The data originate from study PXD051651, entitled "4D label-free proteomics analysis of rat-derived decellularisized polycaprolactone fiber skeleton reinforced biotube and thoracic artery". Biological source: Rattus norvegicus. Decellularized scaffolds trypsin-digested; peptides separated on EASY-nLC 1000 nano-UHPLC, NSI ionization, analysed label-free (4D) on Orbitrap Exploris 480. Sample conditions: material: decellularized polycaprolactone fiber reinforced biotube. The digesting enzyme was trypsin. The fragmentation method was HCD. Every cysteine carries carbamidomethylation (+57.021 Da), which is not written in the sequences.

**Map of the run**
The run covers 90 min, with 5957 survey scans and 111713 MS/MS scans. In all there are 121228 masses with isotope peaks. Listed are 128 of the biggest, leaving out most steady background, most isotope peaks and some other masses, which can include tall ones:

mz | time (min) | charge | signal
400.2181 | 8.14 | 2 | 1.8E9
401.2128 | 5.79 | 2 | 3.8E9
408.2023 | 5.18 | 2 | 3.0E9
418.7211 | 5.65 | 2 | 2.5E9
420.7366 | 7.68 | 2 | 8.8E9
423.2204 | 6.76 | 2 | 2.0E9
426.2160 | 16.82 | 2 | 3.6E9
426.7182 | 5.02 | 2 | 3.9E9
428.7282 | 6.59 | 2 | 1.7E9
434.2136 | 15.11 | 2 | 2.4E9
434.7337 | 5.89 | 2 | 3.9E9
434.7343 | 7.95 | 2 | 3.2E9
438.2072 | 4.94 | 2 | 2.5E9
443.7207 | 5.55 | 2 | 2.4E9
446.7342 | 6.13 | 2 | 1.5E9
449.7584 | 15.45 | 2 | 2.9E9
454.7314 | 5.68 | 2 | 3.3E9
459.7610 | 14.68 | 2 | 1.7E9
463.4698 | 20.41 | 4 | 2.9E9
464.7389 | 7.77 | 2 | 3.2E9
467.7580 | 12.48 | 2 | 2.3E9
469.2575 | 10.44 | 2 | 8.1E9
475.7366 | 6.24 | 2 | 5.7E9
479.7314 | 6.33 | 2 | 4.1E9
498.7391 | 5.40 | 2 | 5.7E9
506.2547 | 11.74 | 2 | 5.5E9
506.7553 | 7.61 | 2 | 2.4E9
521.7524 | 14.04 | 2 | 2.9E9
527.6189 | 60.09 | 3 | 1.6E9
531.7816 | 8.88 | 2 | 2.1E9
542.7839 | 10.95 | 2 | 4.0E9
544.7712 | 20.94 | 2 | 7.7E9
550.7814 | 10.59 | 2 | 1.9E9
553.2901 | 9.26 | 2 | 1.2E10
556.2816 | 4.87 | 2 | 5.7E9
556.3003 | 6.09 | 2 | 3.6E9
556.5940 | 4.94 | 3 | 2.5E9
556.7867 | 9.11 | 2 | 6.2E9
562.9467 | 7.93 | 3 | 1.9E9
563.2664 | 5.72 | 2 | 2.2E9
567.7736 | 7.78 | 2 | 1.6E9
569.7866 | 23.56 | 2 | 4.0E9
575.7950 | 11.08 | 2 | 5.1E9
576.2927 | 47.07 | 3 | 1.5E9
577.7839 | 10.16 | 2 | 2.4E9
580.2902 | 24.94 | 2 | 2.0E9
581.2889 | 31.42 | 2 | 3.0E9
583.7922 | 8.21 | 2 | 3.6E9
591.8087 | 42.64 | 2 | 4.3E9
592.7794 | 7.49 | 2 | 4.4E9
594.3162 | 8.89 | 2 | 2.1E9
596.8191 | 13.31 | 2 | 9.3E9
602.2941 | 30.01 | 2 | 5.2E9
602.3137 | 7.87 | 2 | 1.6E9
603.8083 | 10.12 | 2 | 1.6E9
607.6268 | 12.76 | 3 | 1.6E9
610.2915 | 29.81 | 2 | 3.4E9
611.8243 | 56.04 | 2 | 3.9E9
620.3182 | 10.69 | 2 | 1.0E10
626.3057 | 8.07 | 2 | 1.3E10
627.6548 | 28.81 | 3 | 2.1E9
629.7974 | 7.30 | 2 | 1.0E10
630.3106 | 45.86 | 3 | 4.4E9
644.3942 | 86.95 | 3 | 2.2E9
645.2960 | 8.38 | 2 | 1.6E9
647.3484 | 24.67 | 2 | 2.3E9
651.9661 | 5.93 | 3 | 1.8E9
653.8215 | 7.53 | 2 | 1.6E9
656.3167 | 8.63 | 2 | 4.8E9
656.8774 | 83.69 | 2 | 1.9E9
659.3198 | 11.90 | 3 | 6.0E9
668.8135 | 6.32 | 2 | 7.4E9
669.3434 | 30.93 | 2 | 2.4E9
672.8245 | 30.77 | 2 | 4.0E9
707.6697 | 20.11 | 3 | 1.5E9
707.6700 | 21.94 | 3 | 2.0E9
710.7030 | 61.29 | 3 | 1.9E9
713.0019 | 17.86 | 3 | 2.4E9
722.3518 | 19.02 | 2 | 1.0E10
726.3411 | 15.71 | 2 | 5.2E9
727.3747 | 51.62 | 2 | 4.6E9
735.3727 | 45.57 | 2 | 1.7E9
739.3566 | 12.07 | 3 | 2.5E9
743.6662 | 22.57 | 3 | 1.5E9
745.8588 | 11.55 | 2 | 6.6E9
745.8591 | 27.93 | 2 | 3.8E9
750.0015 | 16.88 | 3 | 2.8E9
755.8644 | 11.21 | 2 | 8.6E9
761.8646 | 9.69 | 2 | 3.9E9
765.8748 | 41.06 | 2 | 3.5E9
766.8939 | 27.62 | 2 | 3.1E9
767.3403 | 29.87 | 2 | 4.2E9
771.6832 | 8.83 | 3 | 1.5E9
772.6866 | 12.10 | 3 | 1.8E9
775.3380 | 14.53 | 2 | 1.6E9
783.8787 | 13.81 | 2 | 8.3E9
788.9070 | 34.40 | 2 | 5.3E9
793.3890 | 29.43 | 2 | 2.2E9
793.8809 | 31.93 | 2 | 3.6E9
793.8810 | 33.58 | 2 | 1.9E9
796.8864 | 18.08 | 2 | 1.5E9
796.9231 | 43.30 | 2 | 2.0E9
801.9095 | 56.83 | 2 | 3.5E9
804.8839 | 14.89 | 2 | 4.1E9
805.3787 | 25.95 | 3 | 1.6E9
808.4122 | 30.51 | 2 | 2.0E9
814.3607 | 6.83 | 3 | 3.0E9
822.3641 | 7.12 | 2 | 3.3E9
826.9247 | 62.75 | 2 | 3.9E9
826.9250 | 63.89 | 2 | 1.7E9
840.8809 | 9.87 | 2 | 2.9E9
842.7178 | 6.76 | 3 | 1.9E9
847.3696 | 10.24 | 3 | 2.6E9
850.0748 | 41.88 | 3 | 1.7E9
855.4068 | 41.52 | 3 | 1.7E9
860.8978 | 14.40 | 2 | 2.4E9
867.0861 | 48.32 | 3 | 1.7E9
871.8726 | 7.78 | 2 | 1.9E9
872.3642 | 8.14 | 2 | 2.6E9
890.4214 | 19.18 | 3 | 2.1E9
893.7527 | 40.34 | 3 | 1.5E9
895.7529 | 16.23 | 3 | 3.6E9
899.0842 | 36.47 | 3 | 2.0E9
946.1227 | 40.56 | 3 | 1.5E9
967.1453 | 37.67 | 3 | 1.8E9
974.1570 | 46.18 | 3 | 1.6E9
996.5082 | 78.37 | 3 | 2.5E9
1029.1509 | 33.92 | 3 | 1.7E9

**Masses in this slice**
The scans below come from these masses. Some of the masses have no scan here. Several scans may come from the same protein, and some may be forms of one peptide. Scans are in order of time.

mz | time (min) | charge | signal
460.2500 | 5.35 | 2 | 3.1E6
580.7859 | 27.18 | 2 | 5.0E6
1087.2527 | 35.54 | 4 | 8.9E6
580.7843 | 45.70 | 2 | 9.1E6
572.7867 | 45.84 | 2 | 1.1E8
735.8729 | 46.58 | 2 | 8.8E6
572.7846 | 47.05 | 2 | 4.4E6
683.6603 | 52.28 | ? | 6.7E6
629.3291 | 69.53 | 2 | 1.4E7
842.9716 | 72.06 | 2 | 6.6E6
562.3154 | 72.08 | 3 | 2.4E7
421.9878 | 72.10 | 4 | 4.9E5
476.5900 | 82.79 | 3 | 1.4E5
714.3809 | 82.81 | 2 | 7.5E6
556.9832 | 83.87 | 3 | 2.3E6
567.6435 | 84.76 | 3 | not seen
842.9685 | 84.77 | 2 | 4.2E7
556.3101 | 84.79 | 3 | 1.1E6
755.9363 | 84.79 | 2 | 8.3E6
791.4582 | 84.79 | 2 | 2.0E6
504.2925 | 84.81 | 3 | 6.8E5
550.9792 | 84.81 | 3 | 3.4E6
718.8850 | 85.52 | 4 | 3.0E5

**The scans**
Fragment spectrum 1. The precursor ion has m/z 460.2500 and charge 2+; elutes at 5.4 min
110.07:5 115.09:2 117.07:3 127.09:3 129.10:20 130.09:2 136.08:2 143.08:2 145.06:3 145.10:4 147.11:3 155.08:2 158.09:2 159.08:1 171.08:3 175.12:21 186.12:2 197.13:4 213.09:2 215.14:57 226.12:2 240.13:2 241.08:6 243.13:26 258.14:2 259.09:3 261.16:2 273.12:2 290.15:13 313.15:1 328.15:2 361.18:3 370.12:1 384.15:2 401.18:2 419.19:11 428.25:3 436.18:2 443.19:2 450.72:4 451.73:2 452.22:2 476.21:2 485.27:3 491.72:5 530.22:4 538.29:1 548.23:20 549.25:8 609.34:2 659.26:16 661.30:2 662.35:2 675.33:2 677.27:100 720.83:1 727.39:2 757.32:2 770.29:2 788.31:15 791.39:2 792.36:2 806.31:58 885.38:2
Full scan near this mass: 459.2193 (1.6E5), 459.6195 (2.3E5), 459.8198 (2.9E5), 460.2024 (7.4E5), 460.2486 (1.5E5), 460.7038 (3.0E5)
Ions assigned: -
Potential peptides: no reliable match

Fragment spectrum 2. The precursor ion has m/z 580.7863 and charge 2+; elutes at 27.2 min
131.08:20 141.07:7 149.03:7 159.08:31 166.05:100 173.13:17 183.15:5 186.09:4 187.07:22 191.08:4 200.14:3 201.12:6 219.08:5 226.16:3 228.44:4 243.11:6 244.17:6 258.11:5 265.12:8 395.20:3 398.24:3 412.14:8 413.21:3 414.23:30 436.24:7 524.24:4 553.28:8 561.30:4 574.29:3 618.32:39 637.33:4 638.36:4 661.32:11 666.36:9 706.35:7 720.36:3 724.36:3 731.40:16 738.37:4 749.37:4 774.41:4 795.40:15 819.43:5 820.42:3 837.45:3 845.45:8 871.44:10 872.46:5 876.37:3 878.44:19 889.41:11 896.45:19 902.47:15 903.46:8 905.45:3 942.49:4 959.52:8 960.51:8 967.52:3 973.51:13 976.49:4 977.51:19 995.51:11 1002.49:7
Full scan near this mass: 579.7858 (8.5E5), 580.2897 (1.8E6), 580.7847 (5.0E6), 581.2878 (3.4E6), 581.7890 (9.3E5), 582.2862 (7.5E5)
Ions assigned: 166.05 is y1 | 159.08 is b2 | 131.08 is a2 | 977.51 is b10-H2O | 878.44 is b9-H2O | 896.45 is b9 | 795.40 is b8 | 995.51 is b10 | 889.41 is y8 | 666.36 is b7 | 553.28 is b6 | 265.12 is y2 | 141.07 is b2-H2O | 1002.49 is y9 | 201.12 is y2-CH4SO | 244.17 is a3 | 738.37 is y7-CH4SO | 638.36 is a7 | 395.20 is LSGH internal | 967.52 is a10
Potential peptides: {"SALSGHLETVM[Oxidation]": "confident, 99%"}

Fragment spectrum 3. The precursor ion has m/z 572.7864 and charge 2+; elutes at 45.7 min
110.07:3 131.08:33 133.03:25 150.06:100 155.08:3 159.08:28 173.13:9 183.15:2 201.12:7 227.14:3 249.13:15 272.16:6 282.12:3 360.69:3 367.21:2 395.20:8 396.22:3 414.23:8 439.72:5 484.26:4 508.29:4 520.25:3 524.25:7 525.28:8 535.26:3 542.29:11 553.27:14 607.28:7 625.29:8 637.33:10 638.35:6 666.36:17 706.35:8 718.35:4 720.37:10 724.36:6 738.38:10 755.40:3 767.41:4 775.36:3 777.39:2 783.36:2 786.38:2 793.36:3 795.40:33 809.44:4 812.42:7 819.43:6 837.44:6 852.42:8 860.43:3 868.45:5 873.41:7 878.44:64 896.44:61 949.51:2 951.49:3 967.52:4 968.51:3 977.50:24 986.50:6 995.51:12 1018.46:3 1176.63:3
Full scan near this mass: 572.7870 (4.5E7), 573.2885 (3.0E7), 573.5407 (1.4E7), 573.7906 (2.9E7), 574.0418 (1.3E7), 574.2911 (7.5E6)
Relative to scan 2, this peptide measures about 16.00 Da lighter. Recurring here: scan 2's b2, b6, b7, b8, b9 and b10. Moved by the same mass: that scan's y1 to 150.06, y2 to 249.13, y8 to 873.41, y9 to 986.50.
Ions assigned: 150.06 is y1 | 878.44 is b9-H2O | 896.44 is b9 | 795.40 is b8 | 131.08 is a2 | 159.08 is b2 | 977.50 is b10-H2O | 666.36 is b7 | 249.13 is y2 | 553.27 is b6 | 995.51 is b10 | 173.13 is LS-CO internal | 395.20 is LSGH internal | 525.28 is a6 | 873.41 is y8 | 201.12 is LS internal | 272.16 is b3 | 986.50 is y9 | 868.45 is a9 | 439.72 is b9-H2O++ | 967.52 is a10 | 282.12 is SGH internal | 110.07 is imm(H) | 535.26 is b6-H2O | 786.38 is y7 | 777.39 is b8-H2O
Potential peptides: {"SALSGHLETVM": "confident, 99%"}

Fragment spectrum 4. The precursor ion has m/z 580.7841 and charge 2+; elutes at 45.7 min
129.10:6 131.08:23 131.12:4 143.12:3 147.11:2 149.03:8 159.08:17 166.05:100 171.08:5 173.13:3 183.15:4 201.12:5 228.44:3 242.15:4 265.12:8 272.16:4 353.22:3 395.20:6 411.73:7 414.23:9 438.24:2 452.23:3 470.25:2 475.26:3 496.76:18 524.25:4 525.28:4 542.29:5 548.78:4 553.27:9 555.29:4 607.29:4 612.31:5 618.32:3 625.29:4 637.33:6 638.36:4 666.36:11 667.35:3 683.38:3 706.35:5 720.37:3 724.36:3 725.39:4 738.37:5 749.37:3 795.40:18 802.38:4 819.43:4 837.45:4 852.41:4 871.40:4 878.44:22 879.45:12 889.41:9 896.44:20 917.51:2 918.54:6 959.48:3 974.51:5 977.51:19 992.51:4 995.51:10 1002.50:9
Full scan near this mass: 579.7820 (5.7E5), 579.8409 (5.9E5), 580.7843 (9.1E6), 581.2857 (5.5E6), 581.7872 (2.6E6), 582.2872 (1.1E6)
Same precursor as scan 2, but 19 min later. The peaks in common include scan 2's b7, b8, b9, b10, y1, y2, y8 and y9.
Ions assigned: 166.05 is y1 | 131.08 is a2 | 878.44 is b9-H2O | 896.44 is b9 | 977.51 is b10-H2O | 795.40 is b8 | 159.08 is b2 | 666.36 is b7 | 995.51 is b10 | 889.41 is y8 | 553.27 is b6 | 1002.50 is y9 | 265.12 is y2 | 395.20 is LSGH internal | 738.37 is y7-CH4SO | 201.12 is y2-CH4SO | 871.40 is y8-H2O | 525.28 is a6 | 548.78 is prec-CH4SO++ | 272.16 is b3 | 802.38 is y7
Potential peptides: {"SALSGHLETVM[Oxidation]": "confident, 99%"}

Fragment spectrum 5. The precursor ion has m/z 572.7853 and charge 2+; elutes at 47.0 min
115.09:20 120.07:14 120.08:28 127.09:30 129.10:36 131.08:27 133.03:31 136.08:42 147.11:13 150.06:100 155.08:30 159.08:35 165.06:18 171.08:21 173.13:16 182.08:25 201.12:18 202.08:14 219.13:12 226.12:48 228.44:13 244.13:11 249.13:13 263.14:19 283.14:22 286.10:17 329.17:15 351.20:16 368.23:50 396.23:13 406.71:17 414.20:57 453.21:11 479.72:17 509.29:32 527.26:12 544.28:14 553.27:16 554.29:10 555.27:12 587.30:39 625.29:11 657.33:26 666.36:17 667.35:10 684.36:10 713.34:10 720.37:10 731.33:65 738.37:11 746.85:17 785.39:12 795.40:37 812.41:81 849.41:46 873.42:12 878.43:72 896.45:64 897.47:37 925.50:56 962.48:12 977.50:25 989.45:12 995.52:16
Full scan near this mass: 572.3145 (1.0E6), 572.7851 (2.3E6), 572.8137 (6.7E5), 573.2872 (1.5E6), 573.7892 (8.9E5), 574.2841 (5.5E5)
Same precursor as scan 3. Shared peaks include that scan's b6, b7, b8, b9, b10, y1, y2 and y8.
Ions assigned: 150.06 is y1 | 878.43 is b9-H2O | 896.45 is b9 | 795.40 is b8 | 159.08 is b2 | 131.08 is a2 | 977.50 is b10-H2O | 666.36 is b7 | 553.27 is b6 | 995.52 is b10 | 249.13 is y2 | 873.42 is y8
Potential peptides: {"SALSGHLETVM": "confident, 99%"}

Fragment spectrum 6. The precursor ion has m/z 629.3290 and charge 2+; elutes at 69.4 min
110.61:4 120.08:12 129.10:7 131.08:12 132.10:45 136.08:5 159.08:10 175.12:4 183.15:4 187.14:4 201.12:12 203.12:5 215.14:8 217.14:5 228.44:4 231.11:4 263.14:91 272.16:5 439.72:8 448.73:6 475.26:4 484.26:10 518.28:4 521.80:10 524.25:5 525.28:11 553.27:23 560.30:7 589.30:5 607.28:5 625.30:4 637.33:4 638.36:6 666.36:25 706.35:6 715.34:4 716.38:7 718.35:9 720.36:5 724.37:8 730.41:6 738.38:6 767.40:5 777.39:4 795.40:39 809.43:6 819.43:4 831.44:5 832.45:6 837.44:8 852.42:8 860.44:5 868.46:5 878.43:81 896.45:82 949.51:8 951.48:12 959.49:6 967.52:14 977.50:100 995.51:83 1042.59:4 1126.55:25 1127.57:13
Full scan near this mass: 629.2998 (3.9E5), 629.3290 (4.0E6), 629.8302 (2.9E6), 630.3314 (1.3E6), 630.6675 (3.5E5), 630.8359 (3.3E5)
Compared with scan 3, the neutral mass is about 113.09 Da heavier. The peaks in common include scan 3's b2, b3, b6, b7, b8, b9 and b10. Moved by the same mass: that scan's y1 to 263.14 (y2 here).
Ions assigned: 977.50 is b10-H2O | 263.14 is y2 | 995.51 is b10 | 896.45 is b9 | 878.43 is b9-H2O | 132.10 is y1 | 795.40 is b8 | 666.36 is b7 | 1126.55 is b11 | 553.27 is b6 | 967.52 is a10 | 201.12 is LS internal | 131.08 is a2 | 525.28 is a6 | 159.08 is b2 | 439.72 is b9-H2O++ | 638.36 is a7 | 448.73 is b9++ | 203.12 is VM-CO internal | 272.16 is b3 | 231.11 is VM internal | 777.39 is b8-H2O
Potential peptides: {"SALSGHLETVML": "confident, 99%"}

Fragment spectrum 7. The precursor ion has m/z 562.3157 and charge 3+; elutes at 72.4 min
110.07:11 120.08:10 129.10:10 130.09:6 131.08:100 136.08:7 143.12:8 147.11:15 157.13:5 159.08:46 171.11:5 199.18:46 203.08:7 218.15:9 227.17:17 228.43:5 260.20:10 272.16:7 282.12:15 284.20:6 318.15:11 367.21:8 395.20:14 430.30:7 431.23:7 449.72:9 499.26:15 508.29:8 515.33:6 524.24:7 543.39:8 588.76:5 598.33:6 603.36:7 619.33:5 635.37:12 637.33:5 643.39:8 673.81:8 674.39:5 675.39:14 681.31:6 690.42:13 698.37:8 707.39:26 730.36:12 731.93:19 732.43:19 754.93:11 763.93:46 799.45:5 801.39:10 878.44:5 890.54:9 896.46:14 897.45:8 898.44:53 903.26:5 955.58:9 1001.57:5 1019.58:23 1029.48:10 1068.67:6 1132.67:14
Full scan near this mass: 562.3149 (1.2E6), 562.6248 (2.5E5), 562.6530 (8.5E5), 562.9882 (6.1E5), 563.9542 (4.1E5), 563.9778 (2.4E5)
Against scan 4, this peptide measures about 524.37 Da heavier. Shared peaks include that scan's b2 and b3. Shifted by that mass: that scan's y1 to 690.42 (y6 here).
Ions assigned: 131.08 is a2 | 159.08 is b2 | 199.18 is LL-CO internal | 763.93 is y14++ | 707.39 is y13++ | 1019.58 is y9 | 732.43 is y14-CH4SO++ isotope | 731.93 is y14-CH4SO++ | 227.17 is LL internal | 147.11 is y1 | 282.12 is SGH internal | 675.39 is y13-CH4SO++ | 1132.67 is y10 | 690.42 is y6 | 635.37 is y11++ | 754.93 is y14-H2O++ | 110.07 is imm(H) | 318.15 is M[Oxidation]LG internal | 260.20 is y2 | 129.10 is y1-H2O | 890.54 is y8 | 955.58 is y9-CH4SO | 143.12 is LG-CO internal | 543.39 is y5 | 603.36 is y11-CH4SO++ | 272.16 is b3 | 431.23 is M[Oxidation]LGL internal | 430.30 is y4 | 1068.67 is y10-CH4SO | 284.20 is LGL internal | 130.09 is y1-NH3 | 171.11 is LG internal | 1001.57 is y9-H2O | 878.44 is b9-H2O | 799.45 is y15++
Potential peptides: {"SALSGHLETVM[Oxidation]LGLLK": "confident, 99%"}

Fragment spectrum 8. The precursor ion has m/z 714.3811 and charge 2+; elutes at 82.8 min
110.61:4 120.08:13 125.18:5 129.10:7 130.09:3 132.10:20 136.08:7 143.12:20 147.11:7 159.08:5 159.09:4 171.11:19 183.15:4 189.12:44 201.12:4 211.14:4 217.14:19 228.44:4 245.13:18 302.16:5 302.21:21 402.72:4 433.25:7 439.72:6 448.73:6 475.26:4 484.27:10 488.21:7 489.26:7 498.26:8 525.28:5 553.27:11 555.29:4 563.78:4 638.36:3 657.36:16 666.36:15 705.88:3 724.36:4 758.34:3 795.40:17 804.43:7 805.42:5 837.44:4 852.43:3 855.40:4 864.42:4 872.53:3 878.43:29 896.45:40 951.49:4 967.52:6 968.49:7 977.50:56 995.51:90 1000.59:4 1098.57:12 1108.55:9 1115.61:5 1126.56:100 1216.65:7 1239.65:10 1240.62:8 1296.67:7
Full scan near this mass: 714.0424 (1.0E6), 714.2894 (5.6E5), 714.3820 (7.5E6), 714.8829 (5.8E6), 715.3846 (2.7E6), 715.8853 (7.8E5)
Against scan 6, the neutral mass is about 170.10 Da heavier. The peaks in common include scan 6's b6, b7, b8, b9, b9++, b10, b11 and y1. Shifted by that mass: that scan's y2 to 433.25 (y4 here).
Ions assigned: 1126.56 is b11 | 995.51 is b10 | 977.50 is b10-H2O | 189.12 is y2 | 896.45 is b9 | 878.43 is b9-H2O | 302.21 is y3 | 132.10 is y1 | 217.14 is ML-CO internal | 171.11 is y2-H2O | 245.13 is ML internal | 795.40 is b8 | 666.36 is b7 | 1098.57 is a11 | 553.27 is b6 | 1239.65 is b12 | 1108.55 is b11-H2O | 498.26 is b10++ | 489.26 is b10-H2O++ | 433.25 is y4 | 448.73 is b9++ | 439.72 is b9-H2O++ | 967.52 is a10 | 159.08 is b2 | 525.28 is a6 | 302.16 is MLG internal | 201.12 is LS internal | 563.78 is b11++
Potential peptides: {"SALSGHLETVMLGL": "confident, 99%"}

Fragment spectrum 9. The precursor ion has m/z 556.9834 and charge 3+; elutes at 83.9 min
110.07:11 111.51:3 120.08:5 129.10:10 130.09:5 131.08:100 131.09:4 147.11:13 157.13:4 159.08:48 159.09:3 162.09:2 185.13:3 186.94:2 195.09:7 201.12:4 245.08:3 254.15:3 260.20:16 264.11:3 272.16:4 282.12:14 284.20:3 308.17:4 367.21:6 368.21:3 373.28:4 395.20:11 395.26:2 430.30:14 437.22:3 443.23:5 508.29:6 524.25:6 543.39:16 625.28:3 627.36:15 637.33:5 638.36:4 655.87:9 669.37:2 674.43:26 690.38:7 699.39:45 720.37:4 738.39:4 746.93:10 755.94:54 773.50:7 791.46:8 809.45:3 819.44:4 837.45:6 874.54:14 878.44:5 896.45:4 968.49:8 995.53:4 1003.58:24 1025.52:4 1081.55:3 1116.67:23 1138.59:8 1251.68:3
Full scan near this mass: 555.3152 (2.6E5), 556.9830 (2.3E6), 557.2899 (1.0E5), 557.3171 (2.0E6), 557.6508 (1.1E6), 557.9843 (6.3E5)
Against scan 7, this peptide measures about 16.00 Da lighter. Recurring here: that scan's b2, b3, y1, y2, y4 and y5. Shifted by that mass, divided by the ion's charge: that scan's y6 to 674.43, y8 to 874.54, y9 to 1003.58, y10 to 1116.67, y11++ to 627.36.
Ions assigned: 131.08 is a2 | 755.94 is y14++ | 159.08 is b2 | 699.39 is y13++ | 674.43 is y6 | 1003.58 is y9 | 1116.67 is y10 | 543.39 is y5 | 260.20 is y2 | 627.36 is y11++ | 430.30 is y4 | 874.54 is y8 | 282.12 is SGH internal | 147.11 is y1 | 395.20 is LSGH internal | 110.07 is imm(H) | 746.93 is y14-H2O++ | 129.10 is y1-H2O | 655.87 is y12++ | 791.46 is y15++ | 195.09 is GH internal | 773.50 is y7 | 690.38 is y13-H2O++ | 878.44 is b9-H2O | 130.09 is y1-NH3 | 896.45 is b9 | 373.28 is y3 | 157.13 is AL-CO internal | 995.53 is b10 | 272.16 is b3 | 308.17 is GHL internal | 201.12 is LS internal | 254.15 is b3-H2O | 284.20 is LGL internal | 185.13 is AL internal | 264.11 is SGH-H2O internal | 437.22 is GHLE internal
Potential peptides: {"SALSGHLETVMLGLLK": "confident, 99%"}

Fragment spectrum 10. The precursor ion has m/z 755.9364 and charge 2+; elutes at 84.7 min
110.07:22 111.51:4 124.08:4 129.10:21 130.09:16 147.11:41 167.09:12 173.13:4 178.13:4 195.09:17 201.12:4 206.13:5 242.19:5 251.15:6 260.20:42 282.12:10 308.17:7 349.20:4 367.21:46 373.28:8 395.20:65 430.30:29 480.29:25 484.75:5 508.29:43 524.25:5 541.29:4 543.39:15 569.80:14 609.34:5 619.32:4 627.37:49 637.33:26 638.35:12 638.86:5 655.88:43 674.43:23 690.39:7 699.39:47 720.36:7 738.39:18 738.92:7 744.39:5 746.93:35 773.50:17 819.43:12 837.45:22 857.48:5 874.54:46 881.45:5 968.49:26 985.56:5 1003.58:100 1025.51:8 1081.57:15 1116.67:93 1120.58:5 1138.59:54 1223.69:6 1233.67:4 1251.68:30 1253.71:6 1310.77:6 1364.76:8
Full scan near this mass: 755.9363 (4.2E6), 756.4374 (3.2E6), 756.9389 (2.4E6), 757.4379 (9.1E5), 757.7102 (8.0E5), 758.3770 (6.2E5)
Compared with scan 9, the neutral mass is about 158.07 Da lighter. Recurring here: scan 9's y6, y7, y8, y9, y10, y11++, y12++ and y13++. Shifted by that mass: scan 9's b10 to 837.45 (b8 here).
Ions assigned: 1003.58 is y9 | 1116.67 is y10 | 395.20 is b4 | 1138.59 is b11 | 627.37 is y11++ | 699.39 is y13++ | 367.21 is a4 | 874.54 is y8 | 508.29 is b5 | 655.88 is y12++ | 260.20 is y2 | 147.11 is y1 | 746.93 is prec-H2O++ | 1251.68 is b12 | 430.30 is y4 | 637.33 is b6 | 968.49 is b9 | 480.29 is a5 | 674.43 is y6 | 110.07 is imm(H) | 837.45 is b8 | 129.10 is y1-H2O | 773.50 is y7 | 195.09 is GH internal | 130.09 is y1-NH3 | 543.39 is y5 | 1081.57 is b10 | 569.80 is b11++ | 167.09 is GH-CO internal | 819.43 is b8-H2O | 282.12 is SGH internal | 1364.76 is b13 | 373.28 is y3 | 308.17 is GHL internal | 720.36 is b7-H2O | 690.39 is y13-H2O++ | 1223.69 is a12 | 251.15 is HL internal | 242.19 is y2-H2O | 609.34 is a6 | 1120.58 is b11-H2O | 484.75 is b9++ | 541.29 is b10++ | 1233.67 is b12-H2O | 173.13 is a2 | 619.32 is b6-H2O | 201.12 is b2
Potential peptides: {"LSGHLETVMLGLLK": "confident, 99%"}

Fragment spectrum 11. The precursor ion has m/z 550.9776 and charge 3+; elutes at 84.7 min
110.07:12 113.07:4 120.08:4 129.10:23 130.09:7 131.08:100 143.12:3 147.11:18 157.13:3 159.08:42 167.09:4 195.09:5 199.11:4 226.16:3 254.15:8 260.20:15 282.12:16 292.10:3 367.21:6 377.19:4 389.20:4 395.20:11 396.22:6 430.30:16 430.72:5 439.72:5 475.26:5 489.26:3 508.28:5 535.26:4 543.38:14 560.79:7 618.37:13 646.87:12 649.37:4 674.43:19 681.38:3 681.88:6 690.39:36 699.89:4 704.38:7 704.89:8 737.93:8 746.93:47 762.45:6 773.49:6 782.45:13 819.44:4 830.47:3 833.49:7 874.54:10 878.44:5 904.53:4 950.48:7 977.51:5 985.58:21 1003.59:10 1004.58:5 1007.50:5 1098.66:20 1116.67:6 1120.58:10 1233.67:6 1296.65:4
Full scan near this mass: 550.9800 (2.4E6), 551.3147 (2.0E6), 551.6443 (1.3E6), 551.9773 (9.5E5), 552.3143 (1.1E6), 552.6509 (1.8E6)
Relative to scan 9, this peptide measures about 18.02 Da lighter. The peaks in common include that scan's b2, y1, y2, y4, y5, y6, y7 and y8. Moved by the same mass, divided by the ion's charge: that scan's b9 to 878.44, b10 to 977.51, y9 to 985.58, y10 to 1098.66, y11++ to 618.37.
Ions assigned: 131.08 is a2 | 746.93 is y14++ | 159.08 is b2 | 690.39 is y13++ | 129.10 is y1-H2O | 985.58 is y9 | 1098.66 is y10 | 674.43 is y6 | 147.11 is y1 | 430.30 is y4 | 282.12 is SGH internal | 260.20 is y2 | 543.38 is y5 | 618.37 is y11++ | 782.45 is y15++ | 110.07 is imm(H) | 646.87 is y12++ | 395.20 is LSGH internal | 874.54 is y8 | 254.15 is b3-H2O | 737.93 is y14-H2O++ | 130.09 is y1-NH3 | 773.49 is y7 | 681.88 is y13-NH3++ | 195.09 is GH internal | 878.44 is b9 | 977.51 is b10 | 430.72 is b9-H2O++ | 439.72 is b9++ | 535.26 is b6-H2O | 167.09 is GH-CO internal | 389.20 is b8++ | 681.38 is y13-H2O++ | 489.26 is b10++
Potential peptides: {"SALSGHLE[Dehydrated]TVMLGLLK": "possible, 60%", "SALS[Dehydrated]GHLETVMLGLLK": "unlikely, 5%"}

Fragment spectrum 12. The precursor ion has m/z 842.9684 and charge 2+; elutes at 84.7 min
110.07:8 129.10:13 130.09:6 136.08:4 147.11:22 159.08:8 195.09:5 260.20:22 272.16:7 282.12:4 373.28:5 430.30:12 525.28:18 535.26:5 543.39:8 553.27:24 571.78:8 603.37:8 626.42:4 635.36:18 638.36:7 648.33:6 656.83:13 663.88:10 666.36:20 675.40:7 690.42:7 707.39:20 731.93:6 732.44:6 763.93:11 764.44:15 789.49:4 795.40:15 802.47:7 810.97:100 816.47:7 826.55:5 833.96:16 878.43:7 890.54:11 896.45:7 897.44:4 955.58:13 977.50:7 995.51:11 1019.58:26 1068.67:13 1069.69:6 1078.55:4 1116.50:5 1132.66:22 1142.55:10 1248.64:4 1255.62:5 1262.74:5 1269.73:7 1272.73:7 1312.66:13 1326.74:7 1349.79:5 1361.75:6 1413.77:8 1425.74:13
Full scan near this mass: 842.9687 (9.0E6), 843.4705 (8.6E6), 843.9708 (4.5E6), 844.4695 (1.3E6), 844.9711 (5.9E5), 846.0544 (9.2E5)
Same neutral mass as scan 7, at another charge, but 12 min later. Recurring here: scan 7's y5, y6, y8, y9, y10, y11++, y13++ and y14++.
Ions assigned: 810.97 is prec-CH4SO++ | 1019.58 is y9 | 553.27 is b6 | 1132.66 is y10 | 260.20 is y2 | 147.11 is y1 | 666.36 is b7 | 707.39 is y13++ | 525.28 is a6 | 635.36 is y11++ | 833.96 is prec-H2O++ | 795.40 is b8 | 764.44 is y14++ isotope | 1425.74 is b14 | 656.83 is b13++ | 955.58 is y9-CH4SO | 1068.67 is y10-CH4SO | 129.10 is y1-H2O | 1312.66 is b13 | 430.30 is y4 | 763.93 is y14++ | 995.51 is b10 | 890.54 is y8 | 663.88 is y12++ | 1142.55 is b11 | 543.39 is y5 | 1413.77 is y13 | 159.08 is b2 | 571.78 is b11++ | 110.07 is imm(H) | 603.37 is y11-CH4SO++ | 272.16 is b3 | 896.45 is b9 | 638.36 is a7 | 977.50 is b10-H2O | 675.40 is y13-CH4SO++ | 878.43 is b9-H2O | 690.42 is y6 | 1326.74 is y12 | 1269.73 is y11 | 130.09 is y1-NH3 | 731.93 is y14-CH4SO++ | 1361.75 is b14-CH4SO | 1255.62 is b12 | 535.26 is b6-H2O | 373.28 is y3 | 195.09 is GH internal | 1078.55 is b11-CH4SO | 626.42 is y6-CH4SO | 789.49 is y7 | 282.12 is SGH internal
Potential peptides: {"SALSGHLETVM[Oxidation]LGLLK": "confident, 99%"}

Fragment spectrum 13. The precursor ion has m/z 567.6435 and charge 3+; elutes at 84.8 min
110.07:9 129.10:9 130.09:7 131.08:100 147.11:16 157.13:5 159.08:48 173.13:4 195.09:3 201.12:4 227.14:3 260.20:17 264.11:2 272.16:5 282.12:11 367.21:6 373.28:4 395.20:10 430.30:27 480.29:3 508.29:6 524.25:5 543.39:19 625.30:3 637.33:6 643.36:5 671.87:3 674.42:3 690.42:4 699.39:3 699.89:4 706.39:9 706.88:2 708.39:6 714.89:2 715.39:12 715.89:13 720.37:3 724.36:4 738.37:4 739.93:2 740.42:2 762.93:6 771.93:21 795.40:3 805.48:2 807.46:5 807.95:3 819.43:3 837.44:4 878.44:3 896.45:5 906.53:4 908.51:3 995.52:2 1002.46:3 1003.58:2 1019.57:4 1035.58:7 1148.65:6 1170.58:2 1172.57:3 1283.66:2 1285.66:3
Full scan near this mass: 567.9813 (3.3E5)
Relative to scan 9, the neutral mass is about 31.98 Da heavier. Shared peaks include scan 9's b3, b9, b10, y1, y2, y3, y4 and y5. Shifted by that mass, divided by the ion's charge: that scan's y7 to 805.48, y8 to 906.53, y9 to 1035.58, y10 to 1148.65, y11++ to 643.36.
Ions assigned: 131.08 is a2 | 159.08 is b2 | 430.30 is y4 | 771.93 is y14++ | 543.39 is y5 | 260.20 is y2 | 147.11 is y1 | 715.89 is y13++ isotope | 715.39 is y13++ | 282.12 is SGH internal | 395.20 is LSGH internal | 110.07 is imm(H) | 129.10 is y1-H2O | 706.39 is y13-H2O++ | 130.09 is y1-NH3 | 1035.58 is y9 | 762.93 is y14-H2O++ | 1148.65 is y10 | 272.16 is b3 | 896.45 is b9 | 807.46 is y15++ | 643.36 is y11++ | 201.12 is LS internal | 373.28 is y3 | 906.53 is y8 | 173.13 is LS-CO internal | 195.09 is GH internal | 878.44 is b9-H2O | 671.87 is y12++ | 795.40 is b8 | 706.88 is y13-NH3++ | 805.48 is y7 | 995.52 is b10 | 264.11 is SGH-H2O internal
Potential peptides: {"SALSGHLETVM[Dioxidation]LGLLK": "probable, 90%"}

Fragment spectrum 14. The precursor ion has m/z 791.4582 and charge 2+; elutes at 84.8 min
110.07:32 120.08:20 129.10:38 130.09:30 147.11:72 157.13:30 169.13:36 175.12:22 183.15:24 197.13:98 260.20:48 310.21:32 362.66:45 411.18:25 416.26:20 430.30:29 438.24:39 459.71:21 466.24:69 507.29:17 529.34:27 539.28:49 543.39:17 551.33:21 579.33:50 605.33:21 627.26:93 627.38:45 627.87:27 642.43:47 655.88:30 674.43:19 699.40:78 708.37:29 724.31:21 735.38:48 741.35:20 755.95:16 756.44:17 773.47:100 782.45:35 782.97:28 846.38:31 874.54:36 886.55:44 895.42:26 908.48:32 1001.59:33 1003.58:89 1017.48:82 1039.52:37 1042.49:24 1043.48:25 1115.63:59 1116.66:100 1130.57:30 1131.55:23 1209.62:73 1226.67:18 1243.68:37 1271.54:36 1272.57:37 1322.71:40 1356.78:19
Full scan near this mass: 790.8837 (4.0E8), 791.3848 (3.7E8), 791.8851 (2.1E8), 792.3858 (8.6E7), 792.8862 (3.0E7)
Compared with scan 10, the neutral mass is about 71.04 Da heavier. The peaks in common include scan 10's y5, y6, y8, y9, y10, y11++, y12++ and y13++. Shifted by that mass: that scan's b4 to 466.24 (b5 here), b5 to 579.33 (b6 here), b6 to 708.37 (b7 here), b8 to 908.48 (b9 here), b9 to 1039.52 (b10 here).
Ions assigned: 1116.66 is y10 | 1003.58 is y9 | 699.40 is y13++ | 1209.62 is b12 | 147.11 is y1 | 466.24 is b5 | 579.33 is b6 | 260.20 is y2 | 627.38 is y11++ | 1322.71 is b13 | 438.24 is a5 | 129.10 is y1-H2O | 1039.52 is b10 | 874.54 is y8 | 782.45 is prec-H2O++ | 110.07 is imm(H) | 908.48 is b9 | 655.88 is y12++ | 157.13 is a2 | 130.09 is y1-NH3 | 430.30 is y4 | 708.37 is b7 | 551.33 is a6 | 605.33 is b12++ | 674.43 is y6 | 756.44 is y14++ isotope | 543.39 is y5 | 755.95 is y14++
Potential peptides: {"ALSGHLETVMLGLLK": "confident, 99%"}

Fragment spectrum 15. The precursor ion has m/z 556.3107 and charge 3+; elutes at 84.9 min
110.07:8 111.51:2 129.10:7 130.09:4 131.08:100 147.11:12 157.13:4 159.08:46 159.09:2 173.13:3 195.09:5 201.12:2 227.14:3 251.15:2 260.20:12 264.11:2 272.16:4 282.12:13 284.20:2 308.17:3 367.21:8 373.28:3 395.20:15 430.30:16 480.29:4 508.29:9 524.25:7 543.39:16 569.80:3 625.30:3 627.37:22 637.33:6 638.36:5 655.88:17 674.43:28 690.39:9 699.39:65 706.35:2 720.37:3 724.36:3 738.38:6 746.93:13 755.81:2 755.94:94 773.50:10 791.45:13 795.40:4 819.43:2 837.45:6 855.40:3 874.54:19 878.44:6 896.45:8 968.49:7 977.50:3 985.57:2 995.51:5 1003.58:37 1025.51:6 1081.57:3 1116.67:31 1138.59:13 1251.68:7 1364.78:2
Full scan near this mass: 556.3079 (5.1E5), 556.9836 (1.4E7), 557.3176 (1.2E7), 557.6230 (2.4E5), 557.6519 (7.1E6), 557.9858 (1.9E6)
Ions assigned: 131.08 is a2 | 159.08 is b2 | 543.39 is y5 | 430.30 is y4 | 395.20 is LSGH internal | 282.12 is SGH internal | 147.11 is y1 | 260.20 is y2 | 110.07 is imm(H) | 129.10 is y1-H2O | 878.44 is b9 | 130.09 is y1-NH3 | 272.16 is b3 | 795.40 is b8 | 977.50 is b10 | 373.28 is y3 | 308.17 is GHL internal | 284.20 is LGL internal | 264.11 is SGH-H2O internal
Potential peptides: {"SALSGHLET[Dehydrated]VM[Oxidation]LGLLK": "possible, 40%", "SALSGH[Oxidation]LET[Dehydrated]VMLGLLK": "unlikely, 25%"}

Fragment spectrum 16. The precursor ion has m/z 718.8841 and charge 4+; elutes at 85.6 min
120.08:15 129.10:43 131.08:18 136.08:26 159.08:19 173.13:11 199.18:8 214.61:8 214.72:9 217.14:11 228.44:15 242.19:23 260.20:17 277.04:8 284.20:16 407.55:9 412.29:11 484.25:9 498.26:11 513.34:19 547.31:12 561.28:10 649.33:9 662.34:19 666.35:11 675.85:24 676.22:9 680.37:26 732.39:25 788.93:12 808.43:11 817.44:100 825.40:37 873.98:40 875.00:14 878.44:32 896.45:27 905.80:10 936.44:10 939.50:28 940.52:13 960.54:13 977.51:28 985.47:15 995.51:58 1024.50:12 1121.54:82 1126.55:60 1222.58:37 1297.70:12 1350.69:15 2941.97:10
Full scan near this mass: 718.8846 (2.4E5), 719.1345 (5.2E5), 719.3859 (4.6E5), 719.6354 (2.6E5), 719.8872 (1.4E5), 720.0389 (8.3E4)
Against scan 9, the neutral mass is about 1203.58 Da heavier. The peaks in common include that scan's b2, b9, b10 and y2. Shifted by that mass: scan 9's y1 to 1350.69 (y12 here).
Ions assigned: 817.44 is y15++ | 1121.54 is y10 | 1126.55 is b11 | 995.51 is b10 | 129.10 is y1-H2O | 873.98 is y16++ | 1222.58 is y11 | 825.40 is y7 | 878.44 is b9-H2O | 977.51 is b10-H2O | 939.50 is y17++ | 896.45 is b9 | 136.08 is imm(Y) | 732.39 is y13++ | 675.85 is y12++ | 242.19 is y2-H2O | 662.34 is y6 | 159.08 is b2 | 131.08 is a2 | 260.20 is y2 | 284.20 is LGL internal | 1350.69 is y12 | 960.54 is b19++ | 547.31 is y5 | 1024.50 is y9 | 788.93 is y14++ | 666.35 is b7 | 412.29 is GLLK internal | 498.26 is b10++ | 808.43 is y15-H2O++ | 561.28 is y10++
Potential peptides: {"SALSGHLETVMLGLLKTPAQYDASELK": "confident, 99%"}

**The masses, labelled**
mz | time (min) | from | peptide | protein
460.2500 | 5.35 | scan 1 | no label | -
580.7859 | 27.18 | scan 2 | SALSGHLETVM[Oxidation] | Anxa2
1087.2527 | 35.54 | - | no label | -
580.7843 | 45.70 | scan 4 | SALSGHLETVM[Oxidation] | Anxa2
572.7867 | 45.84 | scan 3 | SALSGHLETVM | Anxa2
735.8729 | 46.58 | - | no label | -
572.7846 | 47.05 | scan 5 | SALSGHLETVM | Anxa2
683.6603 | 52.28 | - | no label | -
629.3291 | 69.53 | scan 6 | SALSGHLETVML | Anxa2
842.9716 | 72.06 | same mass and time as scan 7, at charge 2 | SALSGHLETVM[Oxidation]LGLLK | Anxa2
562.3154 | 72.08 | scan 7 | SALSGHLETVM[Oxidation]LGLLK | Anxa2
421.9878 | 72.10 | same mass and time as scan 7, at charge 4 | SALSGHLETVM[Oxidation]LGLLK | Anxa2
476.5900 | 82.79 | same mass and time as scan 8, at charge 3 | SALSGHLETVMLGL | Anxa2
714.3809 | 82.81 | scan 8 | SALSGHLETVMLGL | Anxa2
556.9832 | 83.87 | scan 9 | SALSGHLETVMLGLLK | Anxa2
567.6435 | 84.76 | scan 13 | SALSGHLETVM[Dioxidation]LGLLK | Anxa2
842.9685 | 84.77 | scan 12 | SALSGHLETVM[Oxidation]LGLLK | Anxa2
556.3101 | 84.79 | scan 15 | SALSGHLET[Dehydrated]VM[Oxidation]LGLLK (only a guess) | Anxa2, if the peptide is right
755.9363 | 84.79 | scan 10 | LSGHLETVMLGLLK | Anxa2
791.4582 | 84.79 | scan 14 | ALSGHLETVMLGLLK | Anxa2
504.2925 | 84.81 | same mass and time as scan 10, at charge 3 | LSGHLETVMLGLLK | Anxa2
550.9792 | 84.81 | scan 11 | SALSGHLE[Dehydrated]TVMLGLLK (uncertain) | Anxa2, if the peptide is right
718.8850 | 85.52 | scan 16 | SALSGHLETVMLGLLKTPAQYDASELK | Anxa2

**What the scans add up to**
- Scans 2, 3, 4, 5, 6, 7, 8, 9, 10, 12, 13, 14 and 16: 7 peptides of Annexin A2 (Anxa2, Q07936). These scans cover residues 89-115 of its 339 residues. Scans 11 and 15 may belong here too.